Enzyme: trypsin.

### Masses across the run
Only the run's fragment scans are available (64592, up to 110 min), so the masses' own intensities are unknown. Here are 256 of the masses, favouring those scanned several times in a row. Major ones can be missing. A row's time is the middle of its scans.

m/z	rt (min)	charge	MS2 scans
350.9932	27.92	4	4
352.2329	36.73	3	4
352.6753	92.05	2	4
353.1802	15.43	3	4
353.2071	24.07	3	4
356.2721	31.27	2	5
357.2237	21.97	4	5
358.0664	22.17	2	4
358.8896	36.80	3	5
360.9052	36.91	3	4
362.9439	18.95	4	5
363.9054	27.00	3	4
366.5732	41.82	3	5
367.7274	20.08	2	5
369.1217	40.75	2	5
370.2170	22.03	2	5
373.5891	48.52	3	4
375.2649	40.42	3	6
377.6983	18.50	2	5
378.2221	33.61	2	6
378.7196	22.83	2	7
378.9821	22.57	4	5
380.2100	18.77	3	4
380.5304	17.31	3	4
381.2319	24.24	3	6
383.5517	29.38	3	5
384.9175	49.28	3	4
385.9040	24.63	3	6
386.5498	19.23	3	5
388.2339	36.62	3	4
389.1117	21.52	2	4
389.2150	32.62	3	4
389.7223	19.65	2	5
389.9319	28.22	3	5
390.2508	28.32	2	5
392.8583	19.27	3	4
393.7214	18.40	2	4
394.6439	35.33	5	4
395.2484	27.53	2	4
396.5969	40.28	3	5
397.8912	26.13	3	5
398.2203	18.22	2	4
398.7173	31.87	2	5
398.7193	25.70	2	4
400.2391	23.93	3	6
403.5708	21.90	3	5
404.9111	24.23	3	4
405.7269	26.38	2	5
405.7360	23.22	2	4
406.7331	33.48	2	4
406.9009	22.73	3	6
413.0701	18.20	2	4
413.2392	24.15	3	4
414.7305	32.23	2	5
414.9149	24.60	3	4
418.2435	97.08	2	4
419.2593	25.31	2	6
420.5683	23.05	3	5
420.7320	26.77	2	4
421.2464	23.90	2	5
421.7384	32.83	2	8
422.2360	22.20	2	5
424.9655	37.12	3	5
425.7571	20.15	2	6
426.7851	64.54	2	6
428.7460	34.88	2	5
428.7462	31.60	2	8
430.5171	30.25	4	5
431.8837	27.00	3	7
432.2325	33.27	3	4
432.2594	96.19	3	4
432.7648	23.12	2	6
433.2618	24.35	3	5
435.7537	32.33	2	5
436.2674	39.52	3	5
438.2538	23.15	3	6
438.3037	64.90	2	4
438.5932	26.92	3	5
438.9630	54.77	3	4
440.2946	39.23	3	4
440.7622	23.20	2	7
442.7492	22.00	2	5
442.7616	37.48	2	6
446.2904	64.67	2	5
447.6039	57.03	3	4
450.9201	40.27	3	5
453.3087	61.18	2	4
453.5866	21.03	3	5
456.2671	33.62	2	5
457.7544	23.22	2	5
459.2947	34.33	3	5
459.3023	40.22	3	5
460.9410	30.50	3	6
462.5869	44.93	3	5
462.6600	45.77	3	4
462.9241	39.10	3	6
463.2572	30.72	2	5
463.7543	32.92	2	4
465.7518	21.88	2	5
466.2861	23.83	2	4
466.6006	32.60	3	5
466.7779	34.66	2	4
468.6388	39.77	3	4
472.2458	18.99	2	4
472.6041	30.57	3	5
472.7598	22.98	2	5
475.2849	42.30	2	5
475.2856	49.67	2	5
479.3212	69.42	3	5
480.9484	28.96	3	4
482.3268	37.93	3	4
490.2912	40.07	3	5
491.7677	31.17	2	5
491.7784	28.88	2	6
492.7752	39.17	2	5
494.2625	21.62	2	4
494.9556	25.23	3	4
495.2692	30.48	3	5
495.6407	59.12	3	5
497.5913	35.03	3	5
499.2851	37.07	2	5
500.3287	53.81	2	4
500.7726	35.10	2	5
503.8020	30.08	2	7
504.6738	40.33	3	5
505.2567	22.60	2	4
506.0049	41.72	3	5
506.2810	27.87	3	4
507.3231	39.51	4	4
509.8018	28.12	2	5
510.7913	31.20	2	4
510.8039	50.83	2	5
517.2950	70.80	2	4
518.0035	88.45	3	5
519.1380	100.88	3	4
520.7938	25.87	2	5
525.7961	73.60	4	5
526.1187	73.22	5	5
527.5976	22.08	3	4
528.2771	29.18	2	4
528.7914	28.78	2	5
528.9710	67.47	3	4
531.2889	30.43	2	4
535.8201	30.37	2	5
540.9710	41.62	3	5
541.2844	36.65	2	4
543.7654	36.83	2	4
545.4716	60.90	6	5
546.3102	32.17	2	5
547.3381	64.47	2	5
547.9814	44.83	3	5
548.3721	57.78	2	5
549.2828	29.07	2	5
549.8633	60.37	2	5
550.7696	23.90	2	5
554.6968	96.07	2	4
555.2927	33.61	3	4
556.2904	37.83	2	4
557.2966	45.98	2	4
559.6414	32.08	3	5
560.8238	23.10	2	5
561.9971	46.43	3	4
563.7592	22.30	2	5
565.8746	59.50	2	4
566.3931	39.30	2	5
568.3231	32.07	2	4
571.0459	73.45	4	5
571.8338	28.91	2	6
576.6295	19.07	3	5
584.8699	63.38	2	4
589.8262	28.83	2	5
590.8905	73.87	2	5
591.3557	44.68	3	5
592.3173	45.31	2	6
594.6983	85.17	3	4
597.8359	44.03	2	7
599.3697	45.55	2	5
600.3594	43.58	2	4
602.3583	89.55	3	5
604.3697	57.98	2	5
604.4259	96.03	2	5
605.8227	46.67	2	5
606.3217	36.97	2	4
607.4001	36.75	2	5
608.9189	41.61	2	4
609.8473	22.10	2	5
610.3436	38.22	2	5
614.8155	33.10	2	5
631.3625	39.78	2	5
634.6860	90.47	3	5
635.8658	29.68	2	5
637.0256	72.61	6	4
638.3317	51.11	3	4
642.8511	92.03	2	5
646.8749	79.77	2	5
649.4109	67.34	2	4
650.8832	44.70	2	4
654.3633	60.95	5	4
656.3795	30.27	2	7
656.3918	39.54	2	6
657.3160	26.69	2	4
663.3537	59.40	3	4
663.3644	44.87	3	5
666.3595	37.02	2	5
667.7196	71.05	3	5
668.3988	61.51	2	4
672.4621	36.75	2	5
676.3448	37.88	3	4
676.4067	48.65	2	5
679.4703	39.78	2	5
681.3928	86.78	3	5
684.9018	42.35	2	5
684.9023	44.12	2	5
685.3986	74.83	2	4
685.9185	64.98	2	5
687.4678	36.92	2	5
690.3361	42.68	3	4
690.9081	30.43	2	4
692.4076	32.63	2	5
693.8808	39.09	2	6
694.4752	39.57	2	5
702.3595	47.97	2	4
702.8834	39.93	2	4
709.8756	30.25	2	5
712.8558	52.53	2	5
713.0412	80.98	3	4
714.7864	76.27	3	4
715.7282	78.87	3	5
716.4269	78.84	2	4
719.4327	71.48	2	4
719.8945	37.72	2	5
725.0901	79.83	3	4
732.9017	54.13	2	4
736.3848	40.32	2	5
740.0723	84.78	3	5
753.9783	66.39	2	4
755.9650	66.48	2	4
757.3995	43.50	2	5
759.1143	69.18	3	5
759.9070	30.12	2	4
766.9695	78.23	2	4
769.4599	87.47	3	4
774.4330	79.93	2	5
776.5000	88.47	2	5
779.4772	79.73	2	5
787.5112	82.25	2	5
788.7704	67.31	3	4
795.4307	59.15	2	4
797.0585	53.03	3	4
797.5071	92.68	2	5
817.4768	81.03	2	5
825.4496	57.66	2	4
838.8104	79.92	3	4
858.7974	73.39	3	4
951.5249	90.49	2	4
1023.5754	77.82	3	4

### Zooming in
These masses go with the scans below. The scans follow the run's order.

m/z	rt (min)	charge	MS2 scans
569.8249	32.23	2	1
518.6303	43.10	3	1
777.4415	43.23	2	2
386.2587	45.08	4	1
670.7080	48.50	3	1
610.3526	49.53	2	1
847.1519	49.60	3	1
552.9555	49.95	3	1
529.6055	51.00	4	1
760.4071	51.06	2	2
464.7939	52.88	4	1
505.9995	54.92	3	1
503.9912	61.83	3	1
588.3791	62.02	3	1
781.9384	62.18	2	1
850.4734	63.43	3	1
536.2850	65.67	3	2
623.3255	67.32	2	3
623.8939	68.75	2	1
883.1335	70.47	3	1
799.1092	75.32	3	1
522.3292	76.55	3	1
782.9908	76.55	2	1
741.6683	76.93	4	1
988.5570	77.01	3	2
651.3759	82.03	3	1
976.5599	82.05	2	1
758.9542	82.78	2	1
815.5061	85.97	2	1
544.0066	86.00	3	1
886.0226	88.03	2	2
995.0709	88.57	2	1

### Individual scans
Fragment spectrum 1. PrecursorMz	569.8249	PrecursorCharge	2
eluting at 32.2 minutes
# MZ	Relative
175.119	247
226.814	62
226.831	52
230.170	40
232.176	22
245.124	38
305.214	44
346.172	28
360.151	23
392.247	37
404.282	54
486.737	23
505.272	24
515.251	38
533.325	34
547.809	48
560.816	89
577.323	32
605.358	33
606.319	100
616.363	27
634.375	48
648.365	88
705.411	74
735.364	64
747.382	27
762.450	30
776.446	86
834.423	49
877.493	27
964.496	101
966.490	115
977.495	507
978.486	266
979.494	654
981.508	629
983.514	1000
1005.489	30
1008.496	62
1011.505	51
Proposed peptide: [TMTpro]-VETAATSR (almost certain)
Fragment assignments:
175.119: y1
505.272: y5
606.319: y6
735.364: y7
404.282: b1
533.325: b2
634.375: b3
705.411: b4
776.446: b5
877.493: b6
245.124: y2-NH3
346.172: y3-NH3
616.363: b3-H2O
560.816: parent-H2O++
305.214: intact tag

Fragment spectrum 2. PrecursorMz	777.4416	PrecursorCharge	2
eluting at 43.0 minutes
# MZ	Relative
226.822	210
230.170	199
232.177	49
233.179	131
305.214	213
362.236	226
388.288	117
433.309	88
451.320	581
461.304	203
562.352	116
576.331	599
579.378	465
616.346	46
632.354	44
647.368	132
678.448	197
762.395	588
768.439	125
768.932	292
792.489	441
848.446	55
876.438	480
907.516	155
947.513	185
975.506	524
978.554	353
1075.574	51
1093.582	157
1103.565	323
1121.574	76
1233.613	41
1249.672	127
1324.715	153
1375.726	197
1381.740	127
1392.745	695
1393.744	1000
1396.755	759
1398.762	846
Proposed peptide: [TMTpro]-GVDADNVQK[TMTpro] (almost certain)
Fragment assignments:
451.320: y1
579.378: y2
678.448: y3
792.489: y4
907.516: y5
978.554: y6
1093.582: y7
362.236: b1
461.304: b2
576.331: b3
647.368: b4
762.395: b5
876.438: b6
975.506: b7
1103.565: b8
562.352: y2-NH3
1075.574: y7-H2O
433.309: a2
848.446: a6
947.513: a7
768.439: parent-H2O++
768.932: parent-NH3++
305.214: intact tag

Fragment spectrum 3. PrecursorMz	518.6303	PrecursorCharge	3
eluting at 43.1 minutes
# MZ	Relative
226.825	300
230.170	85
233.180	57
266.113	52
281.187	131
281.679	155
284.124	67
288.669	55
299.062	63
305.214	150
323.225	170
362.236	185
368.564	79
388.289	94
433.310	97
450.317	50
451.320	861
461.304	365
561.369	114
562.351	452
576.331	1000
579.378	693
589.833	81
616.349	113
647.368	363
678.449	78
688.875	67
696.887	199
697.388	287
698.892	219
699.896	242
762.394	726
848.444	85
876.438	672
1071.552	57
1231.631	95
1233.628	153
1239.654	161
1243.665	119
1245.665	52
The same neutral mass as scan 2, in a different charge state and at about the same time. Shared peaks include scan 2's b2, b3, b4, b5, b6, y1, y2 and y3.
Proposed peptide: [TMTpro]-GVDADNVQK[TMTpro] (almost certain)
Fragment assignments:
451.320: y1
579.378: y2
678.449: y3
362.236: b1
461.304: b2
576.331: b3
647.368: b4
762.394: b5
876.438: b6
561.369: y2-H2O
562.351: y2-NH3
281.679: y2-NH3++
433.310: a2
848.444: a6
305.214: intact tag

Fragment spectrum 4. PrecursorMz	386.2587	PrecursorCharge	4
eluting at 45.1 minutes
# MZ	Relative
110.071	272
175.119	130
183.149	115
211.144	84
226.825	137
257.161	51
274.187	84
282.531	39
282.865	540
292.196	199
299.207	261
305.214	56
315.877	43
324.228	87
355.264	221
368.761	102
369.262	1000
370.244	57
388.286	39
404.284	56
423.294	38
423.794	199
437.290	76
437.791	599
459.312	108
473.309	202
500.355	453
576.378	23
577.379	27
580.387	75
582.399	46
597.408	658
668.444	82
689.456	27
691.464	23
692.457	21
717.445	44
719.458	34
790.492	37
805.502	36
Proposed peptide: [TMTpro]-K[TMTpro]HAPLLVR (almost certain)
Fragment assignments:
175.119: y1
274.187: y2
500.355: y4
597.408: y5
299.207: y5++
668.444: y6
805.502: y7
369.262: b1++
437.791: b2++
292.196: b2+++
473.309: b3++
315.877: b3+++
257.161: y2-NH3
370.244: y3-NH3
580.387: y5-NH3
183.149: internal PL-CO
211.144: internal PL
324.228: internal PLL
423.294: internal PLLV
110.071: imm H
305.214: intact tag

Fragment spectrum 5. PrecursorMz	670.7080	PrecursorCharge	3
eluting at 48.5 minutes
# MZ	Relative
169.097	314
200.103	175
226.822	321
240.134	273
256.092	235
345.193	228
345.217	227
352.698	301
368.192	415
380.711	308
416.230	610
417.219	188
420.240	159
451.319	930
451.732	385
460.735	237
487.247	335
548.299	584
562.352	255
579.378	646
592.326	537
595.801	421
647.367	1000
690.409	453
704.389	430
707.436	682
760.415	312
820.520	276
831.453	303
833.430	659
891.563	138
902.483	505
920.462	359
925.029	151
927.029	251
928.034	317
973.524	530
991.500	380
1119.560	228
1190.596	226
Proposed peptide: [TMTpro]-DQVGESAQAIQQK[TMTpro] (about even); else [TMTpro]-DQVGESAQALQQK[TMTpro] (less likely)
These differ only by I and L, which have the same mass.
Fragment assignments, taking the likeliest candidate:
451.319: y1
579.378: y2
707.436: y3
820.520: y4
891.563: y5
420.240: b1
548.299: b2
647.367: b3
704.389: b4
833.430: b5
920.462: b6
991.500: b7
1119.560: b8
1190.596: b9
562.352: y2-NH3
690.409: y3-NH3
200.103: internal AQ

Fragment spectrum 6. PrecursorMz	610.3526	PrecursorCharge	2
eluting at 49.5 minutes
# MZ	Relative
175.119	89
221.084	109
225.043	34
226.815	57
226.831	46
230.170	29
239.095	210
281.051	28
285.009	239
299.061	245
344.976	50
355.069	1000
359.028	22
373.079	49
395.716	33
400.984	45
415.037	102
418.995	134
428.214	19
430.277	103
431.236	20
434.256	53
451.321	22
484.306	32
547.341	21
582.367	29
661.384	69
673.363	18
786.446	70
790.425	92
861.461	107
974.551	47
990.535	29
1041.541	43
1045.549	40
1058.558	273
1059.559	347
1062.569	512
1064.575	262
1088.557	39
Proposed peptide: [TMTpro]-EINEALAR (highly likely)
Fragment assignments:
175.119: y1
430.277: y4
673.363: y6
786.446: y7
434.256: b1
547.341: b2
661.384: b3
790.425: b4
861.461: b5
974.551: b6

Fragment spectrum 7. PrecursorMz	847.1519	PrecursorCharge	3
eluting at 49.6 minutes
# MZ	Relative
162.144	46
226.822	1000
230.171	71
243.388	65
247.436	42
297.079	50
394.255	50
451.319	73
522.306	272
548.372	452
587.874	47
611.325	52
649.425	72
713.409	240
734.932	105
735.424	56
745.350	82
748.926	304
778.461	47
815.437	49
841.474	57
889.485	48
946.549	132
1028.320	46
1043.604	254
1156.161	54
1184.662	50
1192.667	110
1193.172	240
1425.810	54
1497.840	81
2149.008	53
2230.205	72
Proposed peptide: [TMTpro]-TETVK[TMTpro]EEAPPAETPK[TMTpro] (almost certain)
Fragment assignments:
451.319: y1
548.372: y2
649.425: y3
778.461: y4
946.549: y6
1043.604: y7
522.306: y7++
735.424: b4
1425.810: b7
713.409: b7++
748.926: b8++
841.474: parent-NH3+++

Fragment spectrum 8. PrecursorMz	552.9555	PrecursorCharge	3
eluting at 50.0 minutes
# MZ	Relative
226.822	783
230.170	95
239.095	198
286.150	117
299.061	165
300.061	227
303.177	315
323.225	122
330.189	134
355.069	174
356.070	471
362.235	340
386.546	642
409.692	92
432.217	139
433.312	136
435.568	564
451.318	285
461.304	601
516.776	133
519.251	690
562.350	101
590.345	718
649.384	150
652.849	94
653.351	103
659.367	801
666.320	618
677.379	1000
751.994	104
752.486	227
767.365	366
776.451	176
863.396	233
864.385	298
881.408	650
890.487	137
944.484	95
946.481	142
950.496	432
Proposed peptide: [TMTpro]-GVESVNTFSEQR (almost certain)
Fragment assignments:
303.177: y2
432.217: y3
519.251: y4
666.320: y5
767.365: y6
881.408: y7
362.235: b1
461.304: b2
590.345: b3
677.379: b4
776.451: b5
890.487: b6
286.150: y2-NH3
863.396: y7-H2O
864.385: y7-NH3
659.367: b4-H2O
433.312: a2
562.350: a3
649.384: a4

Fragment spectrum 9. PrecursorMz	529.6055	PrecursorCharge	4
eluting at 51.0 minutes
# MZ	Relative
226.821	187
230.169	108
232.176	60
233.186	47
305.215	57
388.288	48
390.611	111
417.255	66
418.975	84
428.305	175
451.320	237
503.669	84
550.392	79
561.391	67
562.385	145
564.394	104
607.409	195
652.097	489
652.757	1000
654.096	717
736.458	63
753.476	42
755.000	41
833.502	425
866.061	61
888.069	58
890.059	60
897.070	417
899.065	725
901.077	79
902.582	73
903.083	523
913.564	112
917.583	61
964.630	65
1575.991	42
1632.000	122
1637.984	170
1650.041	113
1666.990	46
Proposed peptide: [TMTpro]-K[TMTpro]K[TMTpro]LPEGVK[TMTpro] (almost certain)
Fragment assignments:
451.320: y1
550.392: y2
607.409: y3
736.458: y4
833.502: y5
417.255: y5++
390.611: b2+++
428.305: b3+++
755.000: b5++
503.669: b5+++
305.215: intact tag

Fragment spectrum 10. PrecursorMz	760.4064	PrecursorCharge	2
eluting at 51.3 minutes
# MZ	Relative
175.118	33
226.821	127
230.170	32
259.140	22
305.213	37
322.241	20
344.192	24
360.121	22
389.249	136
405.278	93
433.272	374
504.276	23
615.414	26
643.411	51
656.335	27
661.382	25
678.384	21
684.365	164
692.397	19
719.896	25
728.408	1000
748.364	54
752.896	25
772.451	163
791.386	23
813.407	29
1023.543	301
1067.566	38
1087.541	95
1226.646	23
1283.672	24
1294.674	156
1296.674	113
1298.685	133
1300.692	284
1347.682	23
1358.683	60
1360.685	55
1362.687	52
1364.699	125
Proposed peptide: [TMTpro]-QPLEPM[Oxidation]DITR (almost certain)
Fragment assignments:
175.118: y1
389.249: y3
504.276: y4
748.364: y6
1087.541: y9
433.272: b1
643.411: b3
772.451: b4
259.140: y2-NH3
684.365: y6-CH4SO
813.407: y7-CH4SO
1023.543: y9-CH4SO
1067.566: b7-CH4SO
1226.646: b8-H2O
405.278: a1
615.414: a3
728.408: parent-CH4SO++
360.121: internal PM[Oxidation]D
305.213: intact tag

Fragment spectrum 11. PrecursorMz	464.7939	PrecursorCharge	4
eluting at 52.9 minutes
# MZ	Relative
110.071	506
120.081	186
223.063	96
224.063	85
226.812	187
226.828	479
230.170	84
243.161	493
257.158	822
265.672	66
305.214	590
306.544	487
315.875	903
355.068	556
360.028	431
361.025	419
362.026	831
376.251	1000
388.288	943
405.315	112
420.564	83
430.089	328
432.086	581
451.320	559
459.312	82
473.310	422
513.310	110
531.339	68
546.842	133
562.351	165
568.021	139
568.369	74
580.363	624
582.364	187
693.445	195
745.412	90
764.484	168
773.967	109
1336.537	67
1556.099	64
Proposed peptide: [TMTpro]-AHK[TMTpro]FALEK[TMTpro] (almost certain)
Fragment assignments:
451.320: y1
580.363: y2
693.445: y3
764.484: y4
376.251: b1
513.310: b2
257.158: b2++
473.310: b3++
315.875: b3+++
546.842: b4++
582.364: b5++
562.351: y2-H2O
110.071: imm H
120.081: imm F
305.214: intact tag

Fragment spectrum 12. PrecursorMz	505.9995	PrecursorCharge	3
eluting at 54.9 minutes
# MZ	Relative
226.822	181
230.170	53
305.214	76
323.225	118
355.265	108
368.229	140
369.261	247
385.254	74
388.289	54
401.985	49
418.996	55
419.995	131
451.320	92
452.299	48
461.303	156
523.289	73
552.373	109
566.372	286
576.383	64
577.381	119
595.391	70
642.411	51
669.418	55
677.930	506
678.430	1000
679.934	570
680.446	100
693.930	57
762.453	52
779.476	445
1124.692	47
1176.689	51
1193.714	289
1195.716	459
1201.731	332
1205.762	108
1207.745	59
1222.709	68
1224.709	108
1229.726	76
Proposed peptide: [TMTpro]-K[TMTpro]PSPLPLR (about even)
Fragment assignments:
385.254: y3
595.391: y5
779.476: y7
369.261: b1++
461.303: b3++
566.372: b5++
368.229: y3-NH3
762.453: y7-NH3
452.299: b3-H2O++
305.214: intact tag

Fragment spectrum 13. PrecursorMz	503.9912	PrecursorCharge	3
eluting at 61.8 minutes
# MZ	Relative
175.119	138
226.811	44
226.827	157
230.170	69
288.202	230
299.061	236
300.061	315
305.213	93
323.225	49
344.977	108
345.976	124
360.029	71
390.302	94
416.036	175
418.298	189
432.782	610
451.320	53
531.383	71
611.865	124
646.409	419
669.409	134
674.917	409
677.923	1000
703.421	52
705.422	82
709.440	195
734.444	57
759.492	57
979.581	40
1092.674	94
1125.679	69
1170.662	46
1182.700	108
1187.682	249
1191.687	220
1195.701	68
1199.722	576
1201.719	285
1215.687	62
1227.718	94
Proposed peptide: [TMTpro]-IIDLSGK[TMTpro]R (almost certain)
Fragment assignments:
175.119: y1
432.782: y5++
979.581: y6
1092.674: y7
418.298: b1
531.383: b2
646.409: b3
759.492: b4
734.444: y4-NH3
390.302: a1
305.213: intact tag

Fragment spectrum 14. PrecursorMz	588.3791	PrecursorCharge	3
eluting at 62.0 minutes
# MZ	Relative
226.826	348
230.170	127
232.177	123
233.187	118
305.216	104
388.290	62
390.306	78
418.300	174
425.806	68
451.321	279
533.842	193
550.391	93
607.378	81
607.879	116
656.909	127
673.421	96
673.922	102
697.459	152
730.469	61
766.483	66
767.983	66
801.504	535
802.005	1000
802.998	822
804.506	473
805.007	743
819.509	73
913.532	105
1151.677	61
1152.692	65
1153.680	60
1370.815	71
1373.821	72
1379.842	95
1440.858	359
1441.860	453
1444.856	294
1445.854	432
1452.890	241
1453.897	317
Proposed peptide: [TMTpro]-LK[TMTpro]SEFVK[TMTpro] (almost certain)
Fragment assignments:
451.321: y1
550.391: y2
697.459: y3
913.532: y5
673.421: y6++
418.300: b1
425.806: b2++
533.842: b4++
607.378: b5++
656.909: b6++
390.306: a1
305.216: intact tag
607.879: b5++ 13C
673.922: y6++ 13C

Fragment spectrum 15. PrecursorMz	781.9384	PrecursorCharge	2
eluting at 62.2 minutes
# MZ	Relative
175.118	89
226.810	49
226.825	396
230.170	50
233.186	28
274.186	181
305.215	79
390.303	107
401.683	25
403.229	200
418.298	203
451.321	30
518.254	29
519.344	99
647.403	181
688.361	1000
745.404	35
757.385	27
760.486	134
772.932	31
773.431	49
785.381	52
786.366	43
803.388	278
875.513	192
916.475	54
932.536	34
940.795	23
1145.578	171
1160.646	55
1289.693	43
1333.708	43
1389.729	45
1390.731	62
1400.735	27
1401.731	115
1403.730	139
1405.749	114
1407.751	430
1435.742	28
Proposed peptide: [TMTpro]-ITQIN[Deamidated]GIDEVR (almost certain)
Fragment assignments:
175.118: y1
274.186: y2
403.229: y3
518.254: y4
688.361: y6
803.388: y7
916.475: y8
1145.578: y10
418.298: b1
519.344: b2
647.403: b3
760.486: b4
875.513: b5
932.536: b6
1160.646: b8
1289.693: b9
785.381: y7-H2O
786.366: y7-NH3
390.303: a1
772.932: parent-H2O++
773.431: parent-NH3++
305.215: intact tag

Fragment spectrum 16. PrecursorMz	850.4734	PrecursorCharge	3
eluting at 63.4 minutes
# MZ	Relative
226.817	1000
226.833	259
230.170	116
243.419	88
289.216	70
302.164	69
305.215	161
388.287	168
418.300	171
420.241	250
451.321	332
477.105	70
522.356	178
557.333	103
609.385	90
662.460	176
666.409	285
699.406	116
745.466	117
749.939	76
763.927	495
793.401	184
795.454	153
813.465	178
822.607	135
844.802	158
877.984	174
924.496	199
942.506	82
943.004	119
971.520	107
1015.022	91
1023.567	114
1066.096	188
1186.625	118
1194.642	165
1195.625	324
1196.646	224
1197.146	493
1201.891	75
Proposed peptide: [TMTpro]-DERPVLVGGGLEVEEGSAK[TMTpro] (almost certain)
Fragment assignments:
451.321: y1
522.356: y2
609.385: y3
666.409: y4
795.454: y5
924.496: y6
1023.567: y7
420.241: b1
557.333: b7++
699.406: b11++
763.927: b12++
813.465: b13++
877.984: b14++
942.506: b15++
844.802: parent-NH3+++
305.215: intact tag
943.004: b15++ 13C

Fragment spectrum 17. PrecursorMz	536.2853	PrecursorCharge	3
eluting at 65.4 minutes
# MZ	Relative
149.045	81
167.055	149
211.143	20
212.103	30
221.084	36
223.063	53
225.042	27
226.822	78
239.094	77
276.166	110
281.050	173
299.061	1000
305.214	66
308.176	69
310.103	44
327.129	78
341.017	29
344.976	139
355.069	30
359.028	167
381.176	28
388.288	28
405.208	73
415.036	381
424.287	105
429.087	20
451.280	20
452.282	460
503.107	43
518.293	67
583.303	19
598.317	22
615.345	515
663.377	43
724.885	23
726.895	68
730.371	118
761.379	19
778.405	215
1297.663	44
Proposed peptide: [TMTpro]-FPNDVDPIETR (almost certain)
Fragment assignments:
276.166: y2
405.208: y3
518.293: y4
615.345: y5
308.176: y5++
730.371: y6
452.282: b1
663.377: b3
778.405: b4
598.317: y5-NH3
761.379: b4-NH3
424.287: a1
327.129: internal PND
305.214: intact tag

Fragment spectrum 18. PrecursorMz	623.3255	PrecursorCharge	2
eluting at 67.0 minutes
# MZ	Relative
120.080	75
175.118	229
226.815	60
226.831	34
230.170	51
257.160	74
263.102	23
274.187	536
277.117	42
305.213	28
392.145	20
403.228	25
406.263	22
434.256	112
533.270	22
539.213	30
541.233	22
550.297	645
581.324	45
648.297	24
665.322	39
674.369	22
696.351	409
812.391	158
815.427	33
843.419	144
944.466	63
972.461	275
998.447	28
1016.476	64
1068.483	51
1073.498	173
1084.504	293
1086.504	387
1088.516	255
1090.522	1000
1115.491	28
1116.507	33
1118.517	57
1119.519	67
Proposed peptide: [TMTpro]-EFDFEVR (almost certain)
Fragment assignments:
175.118: y1
274.187: y2
403.228: y3
550.297: y4
665.322: y5
812.391: y6
434.256: b1
581.324: b2
696.351: b3
843.419: b4
972.461: b5
257.160: y2-NH3
533.270: y4-NH3
648.297: y5-NH3
406.263: a1
815.427: a4
944.466: a5
263.102: internal FD
277.117: internal FE
392.145: internal DFE
539.213: internal FDFE
120.080: imm F
305.213: intact tag

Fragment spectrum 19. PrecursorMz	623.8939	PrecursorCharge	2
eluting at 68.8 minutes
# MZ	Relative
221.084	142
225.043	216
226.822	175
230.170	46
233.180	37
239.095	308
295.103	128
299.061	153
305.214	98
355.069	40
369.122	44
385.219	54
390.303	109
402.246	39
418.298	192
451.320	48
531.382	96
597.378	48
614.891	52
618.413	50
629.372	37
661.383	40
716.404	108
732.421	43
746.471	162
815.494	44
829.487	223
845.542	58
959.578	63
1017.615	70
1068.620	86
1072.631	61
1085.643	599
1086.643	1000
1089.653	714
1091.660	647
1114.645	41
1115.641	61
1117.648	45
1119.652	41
Proposed peptide: [TMTpro]-ILSAGVGGLR (almost certain)
Fragment assignments:
402.246: y4
629.372: y7
716.404: y8
829.487: y9
418.298: b1
531.382: b2
618.413: b3
746.471: b5
845.542: b6
959.578: b8
385.219: y4-NH3
390.303: a1
614.891: parent-H2O++
305.214: intact tag

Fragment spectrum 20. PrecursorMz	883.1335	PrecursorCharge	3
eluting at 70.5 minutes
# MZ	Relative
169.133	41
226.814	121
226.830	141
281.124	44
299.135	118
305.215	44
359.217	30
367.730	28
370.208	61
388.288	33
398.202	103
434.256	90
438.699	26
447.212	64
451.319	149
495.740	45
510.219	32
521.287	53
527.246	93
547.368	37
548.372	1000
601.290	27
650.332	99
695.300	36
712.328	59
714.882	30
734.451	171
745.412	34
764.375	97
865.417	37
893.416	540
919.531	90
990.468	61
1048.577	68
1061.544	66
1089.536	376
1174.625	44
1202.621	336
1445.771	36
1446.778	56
Proposed peptide: [TMTpro]-ESENEPVIPSNVEGQWPK[TMTpro] (almost certain)
Fragment assignments:
451.319: y1
548.372: y2
734.451: y3
367.730: y3++
919.531: y5
1048.577: y6
1445.771: y10
434.256: b1
521.287: b2
650.332: b3
764.375: b4
893.416: b5
990.468: b6
1089.536: b7
1202.621: b8
359.217: y3-NH3++
714.882: y10-NH3++
865.417: a5
1061.544: a7
1174.625: a8
281.124: internal PSN-H2O
299.135: internal PSN
398.202: internal PSNV
527.246: internal PSNVE
305.215: intact tag
1446.778: y10 13C

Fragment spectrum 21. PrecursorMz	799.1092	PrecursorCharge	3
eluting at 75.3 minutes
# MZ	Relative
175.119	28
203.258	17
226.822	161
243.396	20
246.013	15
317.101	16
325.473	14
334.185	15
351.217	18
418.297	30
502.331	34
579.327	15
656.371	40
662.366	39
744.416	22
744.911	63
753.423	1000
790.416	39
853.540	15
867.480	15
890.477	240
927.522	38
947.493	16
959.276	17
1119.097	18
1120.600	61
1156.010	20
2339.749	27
Proposed peptide: [TMTpro]-IEDIDPPREVPGAAETILR (highly likely)
Fragment assignments:
175.119: y1
502.331: y4
927.522: y9
656.371: y12++
753.423: y14++
867.480: y16++
418.297: b1
662.366: b3
890.477: b5
947.493: b15++
744.416: y14-H2O++
744.911: y14-NH3++
579.327: internal PPREV

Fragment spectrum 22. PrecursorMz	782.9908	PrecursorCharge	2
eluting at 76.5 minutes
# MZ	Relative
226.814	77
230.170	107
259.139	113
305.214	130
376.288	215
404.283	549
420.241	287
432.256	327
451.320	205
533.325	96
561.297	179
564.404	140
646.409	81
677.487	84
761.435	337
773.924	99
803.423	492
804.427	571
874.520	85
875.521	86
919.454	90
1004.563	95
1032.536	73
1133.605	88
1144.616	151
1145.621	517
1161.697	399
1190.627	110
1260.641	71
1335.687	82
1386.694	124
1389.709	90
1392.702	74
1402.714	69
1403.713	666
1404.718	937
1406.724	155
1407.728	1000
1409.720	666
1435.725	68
Proposed peptide: [TMTpro]-VPMQQLLK[TMTpro] (almost certain)
Fragment assignments:
451.320: y1
564.404: y2
677.487: y3
1161.697: y7
404.283: b1
376.288: a1
305.214: intact tag
Further peaks fit a co-eluting peptide: [TMTpro]-DLLDLEEGVTR, 2+, precursor 782.43. Ions: y4 432.256, b2 533.325, y5 561.297, b3 646.409, b4 761.435, y7 803.423, b5 874.520, y10 1144.616

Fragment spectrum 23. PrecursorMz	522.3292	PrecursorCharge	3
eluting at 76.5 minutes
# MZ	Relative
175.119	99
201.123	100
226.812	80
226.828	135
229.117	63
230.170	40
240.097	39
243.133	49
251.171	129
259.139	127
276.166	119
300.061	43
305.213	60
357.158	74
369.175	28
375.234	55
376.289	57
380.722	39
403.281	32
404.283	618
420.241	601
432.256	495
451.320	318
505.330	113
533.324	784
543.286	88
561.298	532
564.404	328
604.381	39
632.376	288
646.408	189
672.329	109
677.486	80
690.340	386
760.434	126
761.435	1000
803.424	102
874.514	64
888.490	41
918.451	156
The same neutral mass as scan 22, in a different charge state and at about the same time. Recurring here: that scan's b1, y1, y2 and y3.
Proposed peptide: [TMTpro]-VPMQQLLK[TMTpro] (almost certain)
Fragment assignments:
451.320: y1
564.404: y2
677.486: y3
403.281: y4++
404.283: b1
632.376: b3
760.434: b4
888.490: b5
376.289: a1
604.381: a3
357.158: internal PMQ
305.213: intact tag
Further peaks fit a co-eluting peptide: [TMTpro]-DLLDLEEGVTR, 3+, precursor 521.96. Ions: y1 175.119, y2 276.166, y3 375.234, y4 432.256, b2 533.324, y5 561.298, b3 646.408, y6 690.340, b4 761.435, y7 803.424, b5 874.514, y8 918.451

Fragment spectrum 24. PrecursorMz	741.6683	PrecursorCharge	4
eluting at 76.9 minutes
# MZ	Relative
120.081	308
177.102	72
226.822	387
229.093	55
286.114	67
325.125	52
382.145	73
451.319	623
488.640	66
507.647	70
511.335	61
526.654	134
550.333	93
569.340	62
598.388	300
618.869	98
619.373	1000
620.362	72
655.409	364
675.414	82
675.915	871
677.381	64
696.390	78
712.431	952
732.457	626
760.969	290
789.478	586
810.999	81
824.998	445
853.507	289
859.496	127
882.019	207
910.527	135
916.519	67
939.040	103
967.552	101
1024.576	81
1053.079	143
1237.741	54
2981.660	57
Proposed peptide: [TMTpro]-K[TMTpro]GLNTDILGGAGGGGGGGGFGGFK[TMTpro] (almost certain)
Fragment assignments:
451.319: y1
598.388: y2
655.409: y3
712.431: y4
859.496: y5
916.519: y6
511.335: b4++
1237.741: b6
619.373: b6++
675.915: b7++
732.457: b8++
760.969: b9++
789.478: b10++
824.998: b11++
853.507: b12++
882.019: b13++
910.527: b14++
939.040: b15++
967.552: b16++
1024.576: b18++
1053.079: b19++
229.093: internal GGGG
120.081: imm F

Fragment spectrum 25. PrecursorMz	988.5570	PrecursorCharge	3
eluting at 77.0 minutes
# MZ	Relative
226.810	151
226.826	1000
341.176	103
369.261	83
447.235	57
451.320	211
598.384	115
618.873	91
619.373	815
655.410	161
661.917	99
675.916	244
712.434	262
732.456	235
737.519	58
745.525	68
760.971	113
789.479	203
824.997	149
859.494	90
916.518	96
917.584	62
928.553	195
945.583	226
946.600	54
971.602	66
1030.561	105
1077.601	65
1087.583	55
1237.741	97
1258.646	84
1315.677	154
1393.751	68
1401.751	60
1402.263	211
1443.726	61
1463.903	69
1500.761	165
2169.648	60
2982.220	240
Same neutral mass as scan 24, at another charge and at about the same time. The peaks in common include scan 24's b10++, b11++, y1, y2, y3, y4, y5 and y6.
Proposed peptide: [TMTpro]-K[TMTpro]GLNTDILGGAGGGGGGGGFGGFK[TMTpro] (almost certain)
Fragment assignments:
451.320: y1
598.384: y2
655.410: y3
712.434: y4
859.494: y5
916.518: y6
1030.561: y8
1087.583: y9
1258.646: y12
1315.677: y13
1443.726: y15
1500.761: y16
737.519: b1
369.261: b1++
1237.741: b6
619.373: b6++
675.916: b7++
1463.903: b8
732.456: b8++
760.971: b9++
789.479: b10++
824.997: b11++

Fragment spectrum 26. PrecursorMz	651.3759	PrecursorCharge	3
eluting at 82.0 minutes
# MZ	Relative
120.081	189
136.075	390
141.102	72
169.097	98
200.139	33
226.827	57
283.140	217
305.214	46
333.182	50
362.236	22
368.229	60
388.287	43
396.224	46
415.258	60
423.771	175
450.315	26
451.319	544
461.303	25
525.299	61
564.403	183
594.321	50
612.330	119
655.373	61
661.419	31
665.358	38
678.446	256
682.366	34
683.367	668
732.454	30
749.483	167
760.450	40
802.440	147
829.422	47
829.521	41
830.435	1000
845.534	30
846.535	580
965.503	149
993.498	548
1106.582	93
Proposed peptide: [TMTpro]-GYSAFYIPANIK[TMTpro] (almost certain)
Fragment assignments:
451.319: y1
564.403: y2
678.446: y3
749.483: y4
846.535: y5
423.771: y5++
362.236: b1
525.299: b2
612.330: b3
683.367: b4
830.435: b5
993.498: b6
1106.582: b7
661.419: y3-NH3
732.454: y4-NH3
415.258: y5-NH3++
594.321: b3-H2O
665.358: b4-H2O
655.373: a4
802.440: a5
965.503: a6
141.102: internal PA-CO
169.097: internal PA
283.140: internal PAN
396.224: internal IPAN
120.081: imm F
136.075: imm Y
305.214: intact tag

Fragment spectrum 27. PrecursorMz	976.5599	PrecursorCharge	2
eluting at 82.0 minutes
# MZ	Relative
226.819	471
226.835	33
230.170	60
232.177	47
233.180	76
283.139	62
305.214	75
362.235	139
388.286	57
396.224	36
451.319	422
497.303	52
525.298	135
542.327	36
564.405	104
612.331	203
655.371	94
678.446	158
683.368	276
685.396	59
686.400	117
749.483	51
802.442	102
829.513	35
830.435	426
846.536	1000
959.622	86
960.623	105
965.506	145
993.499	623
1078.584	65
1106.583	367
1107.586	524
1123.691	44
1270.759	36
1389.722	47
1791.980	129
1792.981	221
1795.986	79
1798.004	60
Same neutral mass as scan 26, at another charge and at about the same time. The peaks in common include that scan's b5, b6, b7, y1, y2, y3, y4 and y5.
Proposed peptide: [TMTpro]-GYSAFYIPANIK[TMTpro] (almost certain)
Fragment assignments:
451.319: y1
564.405: y2
678.446: y3
749.483: y4
846.536: y5
959.622: y6
362.235: b1
525.298: b2
612.331: b3
683.368: b4
830.435: b5
993.499: b6
1106.583: b7
829.513: y5-NH3
497.303: a2
655.371: a4
802.442: a5
965.506: a6
1078.584: a7
283.139: internal PAN
396.224: internal IPAN
305.214: intact tag

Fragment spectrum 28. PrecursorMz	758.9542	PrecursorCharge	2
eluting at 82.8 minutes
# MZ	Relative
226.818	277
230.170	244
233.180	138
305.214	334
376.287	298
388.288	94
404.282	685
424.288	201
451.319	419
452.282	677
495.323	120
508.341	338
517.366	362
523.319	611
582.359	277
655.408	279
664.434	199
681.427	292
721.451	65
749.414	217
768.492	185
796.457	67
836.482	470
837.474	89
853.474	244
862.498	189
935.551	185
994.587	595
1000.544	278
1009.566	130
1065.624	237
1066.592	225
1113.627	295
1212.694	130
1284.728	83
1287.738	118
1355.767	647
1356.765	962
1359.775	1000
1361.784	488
Proposed peptide: [TMTpro]-VLFGDVMK[TMTpro] (almost certain)
Fragment assignments:
451.319: y1
582.359: y2
681.427: y3
796.457: y4
853.474: y5
1000.544: y6
1113.627: y7
404.282: b1
517.366: b2
664.434: b3
721.451: b4
836.482: b5
935.551: b6
1066.592: b7
376.287: a1
305.214: intact tag

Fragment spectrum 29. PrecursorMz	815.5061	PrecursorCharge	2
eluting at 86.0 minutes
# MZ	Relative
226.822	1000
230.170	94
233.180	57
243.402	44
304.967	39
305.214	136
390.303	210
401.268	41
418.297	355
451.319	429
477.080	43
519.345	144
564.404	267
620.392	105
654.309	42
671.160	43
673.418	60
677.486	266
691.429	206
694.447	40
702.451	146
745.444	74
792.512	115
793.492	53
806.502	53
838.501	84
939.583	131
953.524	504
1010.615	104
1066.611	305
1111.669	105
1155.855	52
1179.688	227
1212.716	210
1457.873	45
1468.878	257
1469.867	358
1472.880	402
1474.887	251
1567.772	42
Proposed peptide: [TMTpro]-ITTAFDIIK[TMTpro] (almost certain)
Fragment assignments:
451.319: y1
564.404: y2
677.486: y3
792.512: y4
939.583: y5
1010.615: y6
1111.669: y7
1212.716: y8
418.297: b1
519.345: b2
620.392: b3
691.429: b4
838.501: b5
953.524: b6
1066.611: b7
1179.688: b8
673.418: b4-H2O
390.303: a1
806.502: parent-H2O++
305.214: intact tag

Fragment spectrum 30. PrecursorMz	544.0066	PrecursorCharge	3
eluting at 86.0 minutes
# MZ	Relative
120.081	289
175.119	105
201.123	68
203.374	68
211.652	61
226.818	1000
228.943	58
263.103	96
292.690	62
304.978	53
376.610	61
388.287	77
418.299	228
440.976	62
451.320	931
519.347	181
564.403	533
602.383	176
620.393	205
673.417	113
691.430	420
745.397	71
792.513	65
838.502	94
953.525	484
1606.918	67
Same neutral mass as scan 29, at another charge and at about the same time. Recurring here: that scan's b2, b3, b4, b5, b6, y1, y2 and y4.
Proposed peptide: [TMTpro]-ITTAFDIIK[TMTpro] (almost certain)
Fragment assignments:
451.320: y1
564.403: y2
792.513: y4
418.299: b1
519.347: b2
620.393: b3
691.430: b4
838.502: b5
953.525: b6
602.383: b3-H2O
673.417: b4-H2O
263.103: internal FD
120.081: imm F

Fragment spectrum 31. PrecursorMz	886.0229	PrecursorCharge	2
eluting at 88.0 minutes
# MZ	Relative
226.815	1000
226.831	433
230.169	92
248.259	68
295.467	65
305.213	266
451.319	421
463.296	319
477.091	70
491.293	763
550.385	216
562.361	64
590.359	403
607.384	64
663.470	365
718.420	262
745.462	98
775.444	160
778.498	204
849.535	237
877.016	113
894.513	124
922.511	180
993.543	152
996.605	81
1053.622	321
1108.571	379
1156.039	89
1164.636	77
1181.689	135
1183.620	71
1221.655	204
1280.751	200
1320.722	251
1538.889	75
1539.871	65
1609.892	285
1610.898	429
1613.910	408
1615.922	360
Proposed peptide: [TMTpro]-WVQGFADLVK[TMTpro] (almost certain)
Fragment assignments:
451.319: y1
550.385: y2
663.470: y3
778.498: y4
849.535: y5
996.605: y6
1053.622: y7
1181.689: y8
1280.751: y9
491.293: b1
590.359: b2
718.420: b3
775.444: b4
922.511: b5
993.543: b6
1108.571: b7
1221.655: b8
1320.722: b9
463.296: a1
562.361: a2
894.513: a5
877.016: parent-H2O++
305.213: intact tag

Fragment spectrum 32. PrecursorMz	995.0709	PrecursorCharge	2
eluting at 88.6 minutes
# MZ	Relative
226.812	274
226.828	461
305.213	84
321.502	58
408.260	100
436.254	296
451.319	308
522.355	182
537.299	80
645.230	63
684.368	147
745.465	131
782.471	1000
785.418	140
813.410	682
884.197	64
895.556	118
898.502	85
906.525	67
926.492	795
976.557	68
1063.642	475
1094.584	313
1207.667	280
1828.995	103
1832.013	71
Proposed peptide: [TMTpro]-MTFELPALPYAK[TMTpro] (almost certain)
Fragment assignments:
451.319: y1
522.355: y2
782.471: y4
895.556: y5
1063.642: y7
436.254: b1
537.299: b2
684.368: b3
813.410: b4
926.492: b5
1094.584: b7
1207.667: b8
408.260: a1
785.418: a4
898.502: a5
305.213: intact tag

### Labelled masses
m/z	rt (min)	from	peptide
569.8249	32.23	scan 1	[TMTpro]-VETAATSR
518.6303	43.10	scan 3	[TMTpro]-GVDADNVQK[TMTpro]
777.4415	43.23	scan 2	[TMTpro]-GVDADNVQK[TMTpro]
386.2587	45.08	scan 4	[TMTpro]-K[TMTpro]HAPLLVR
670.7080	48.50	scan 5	[TMTpro]-DQVGESAQAIQQK[TMTpro] (I or L uncertain)
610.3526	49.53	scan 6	[TMTpro]-EINEALAR
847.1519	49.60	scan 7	[TMTpro]-TETVK[TMTpro]EEAPPAETPK[TMTpro]
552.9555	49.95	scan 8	[TMTpro]-GVESVNTFSEQR
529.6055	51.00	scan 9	[TMTpro]-K[TMTpro]K[TMTpro]LPEGVK[TMTpro]
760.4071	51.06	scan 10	[TMTpro]-QPLEPM[Oxidation]DITR
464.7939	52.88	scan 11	[TMTpro]-AHK[TMTpro]FALEK[TMTpro]
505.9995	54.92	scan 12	[TMTpro]-K[TMTpro]PSPLPLR (only a guess)
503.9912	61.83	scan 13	[TMTpro]-IIDLSGK[TMTpro]R
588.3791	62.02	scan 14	[TMTpro]-LK[TMTpro]SEFVK[TMTpro]
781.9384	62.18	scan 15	[TMTpro]-ITQIN[Deamidated]GIDEVR
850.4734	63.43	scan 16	[TMTpro]-DERPVLVGGGLEVEEGSAK[TMTpro]
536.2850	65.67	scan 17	[TMTpro]-FPNDVDPIETR
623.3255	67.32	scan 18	[TMTpro]-EFDFEVR
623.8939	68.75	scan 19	[TMTpro]-ILSAGVGGLR
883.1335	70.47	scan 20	[TMTpro]-ESENEPVIPSNVEGQWPK[TMTpro]
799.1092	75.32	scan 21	[TMTpro]-IEDIDPPREVPGAAETILR
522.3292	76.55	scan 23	[TMTpro]-VPMQQLLK[TMTpro]
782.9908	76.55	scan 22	[TMTpro]-VPMQQLLK[TMTpro]
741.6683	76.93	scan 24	[TMTpro]-K[TMTpro]GLNTDILGGAGGGGGGGGFGGFK[TMTpro]
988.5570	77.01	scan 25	[TMTpro]-K[TMTpro]GLNTDILGGAGGGGGGGGFGGFK[TMTpro]
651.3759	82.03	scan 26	[TMTpro]-GYSAFYIPANIK[TMTpro]
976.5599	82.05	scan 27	[TMTpro]-GYSAFYIPANIK[TMTpro]
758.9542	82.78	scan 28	[TMTpro]-VLFGDVMK[TMTpro]
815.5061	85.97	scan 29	[TMTpro]-ITTAFDIIK[TMTpro]
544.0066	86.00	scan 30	[TMTpro]-ITTAFDIIK[TMTpro]
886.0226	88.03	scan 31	[TMTpro]-WVQGFADLVK[TMTpro]
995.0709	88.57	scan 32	[TMTpro]-MTFELPALPYAK[TMTpro]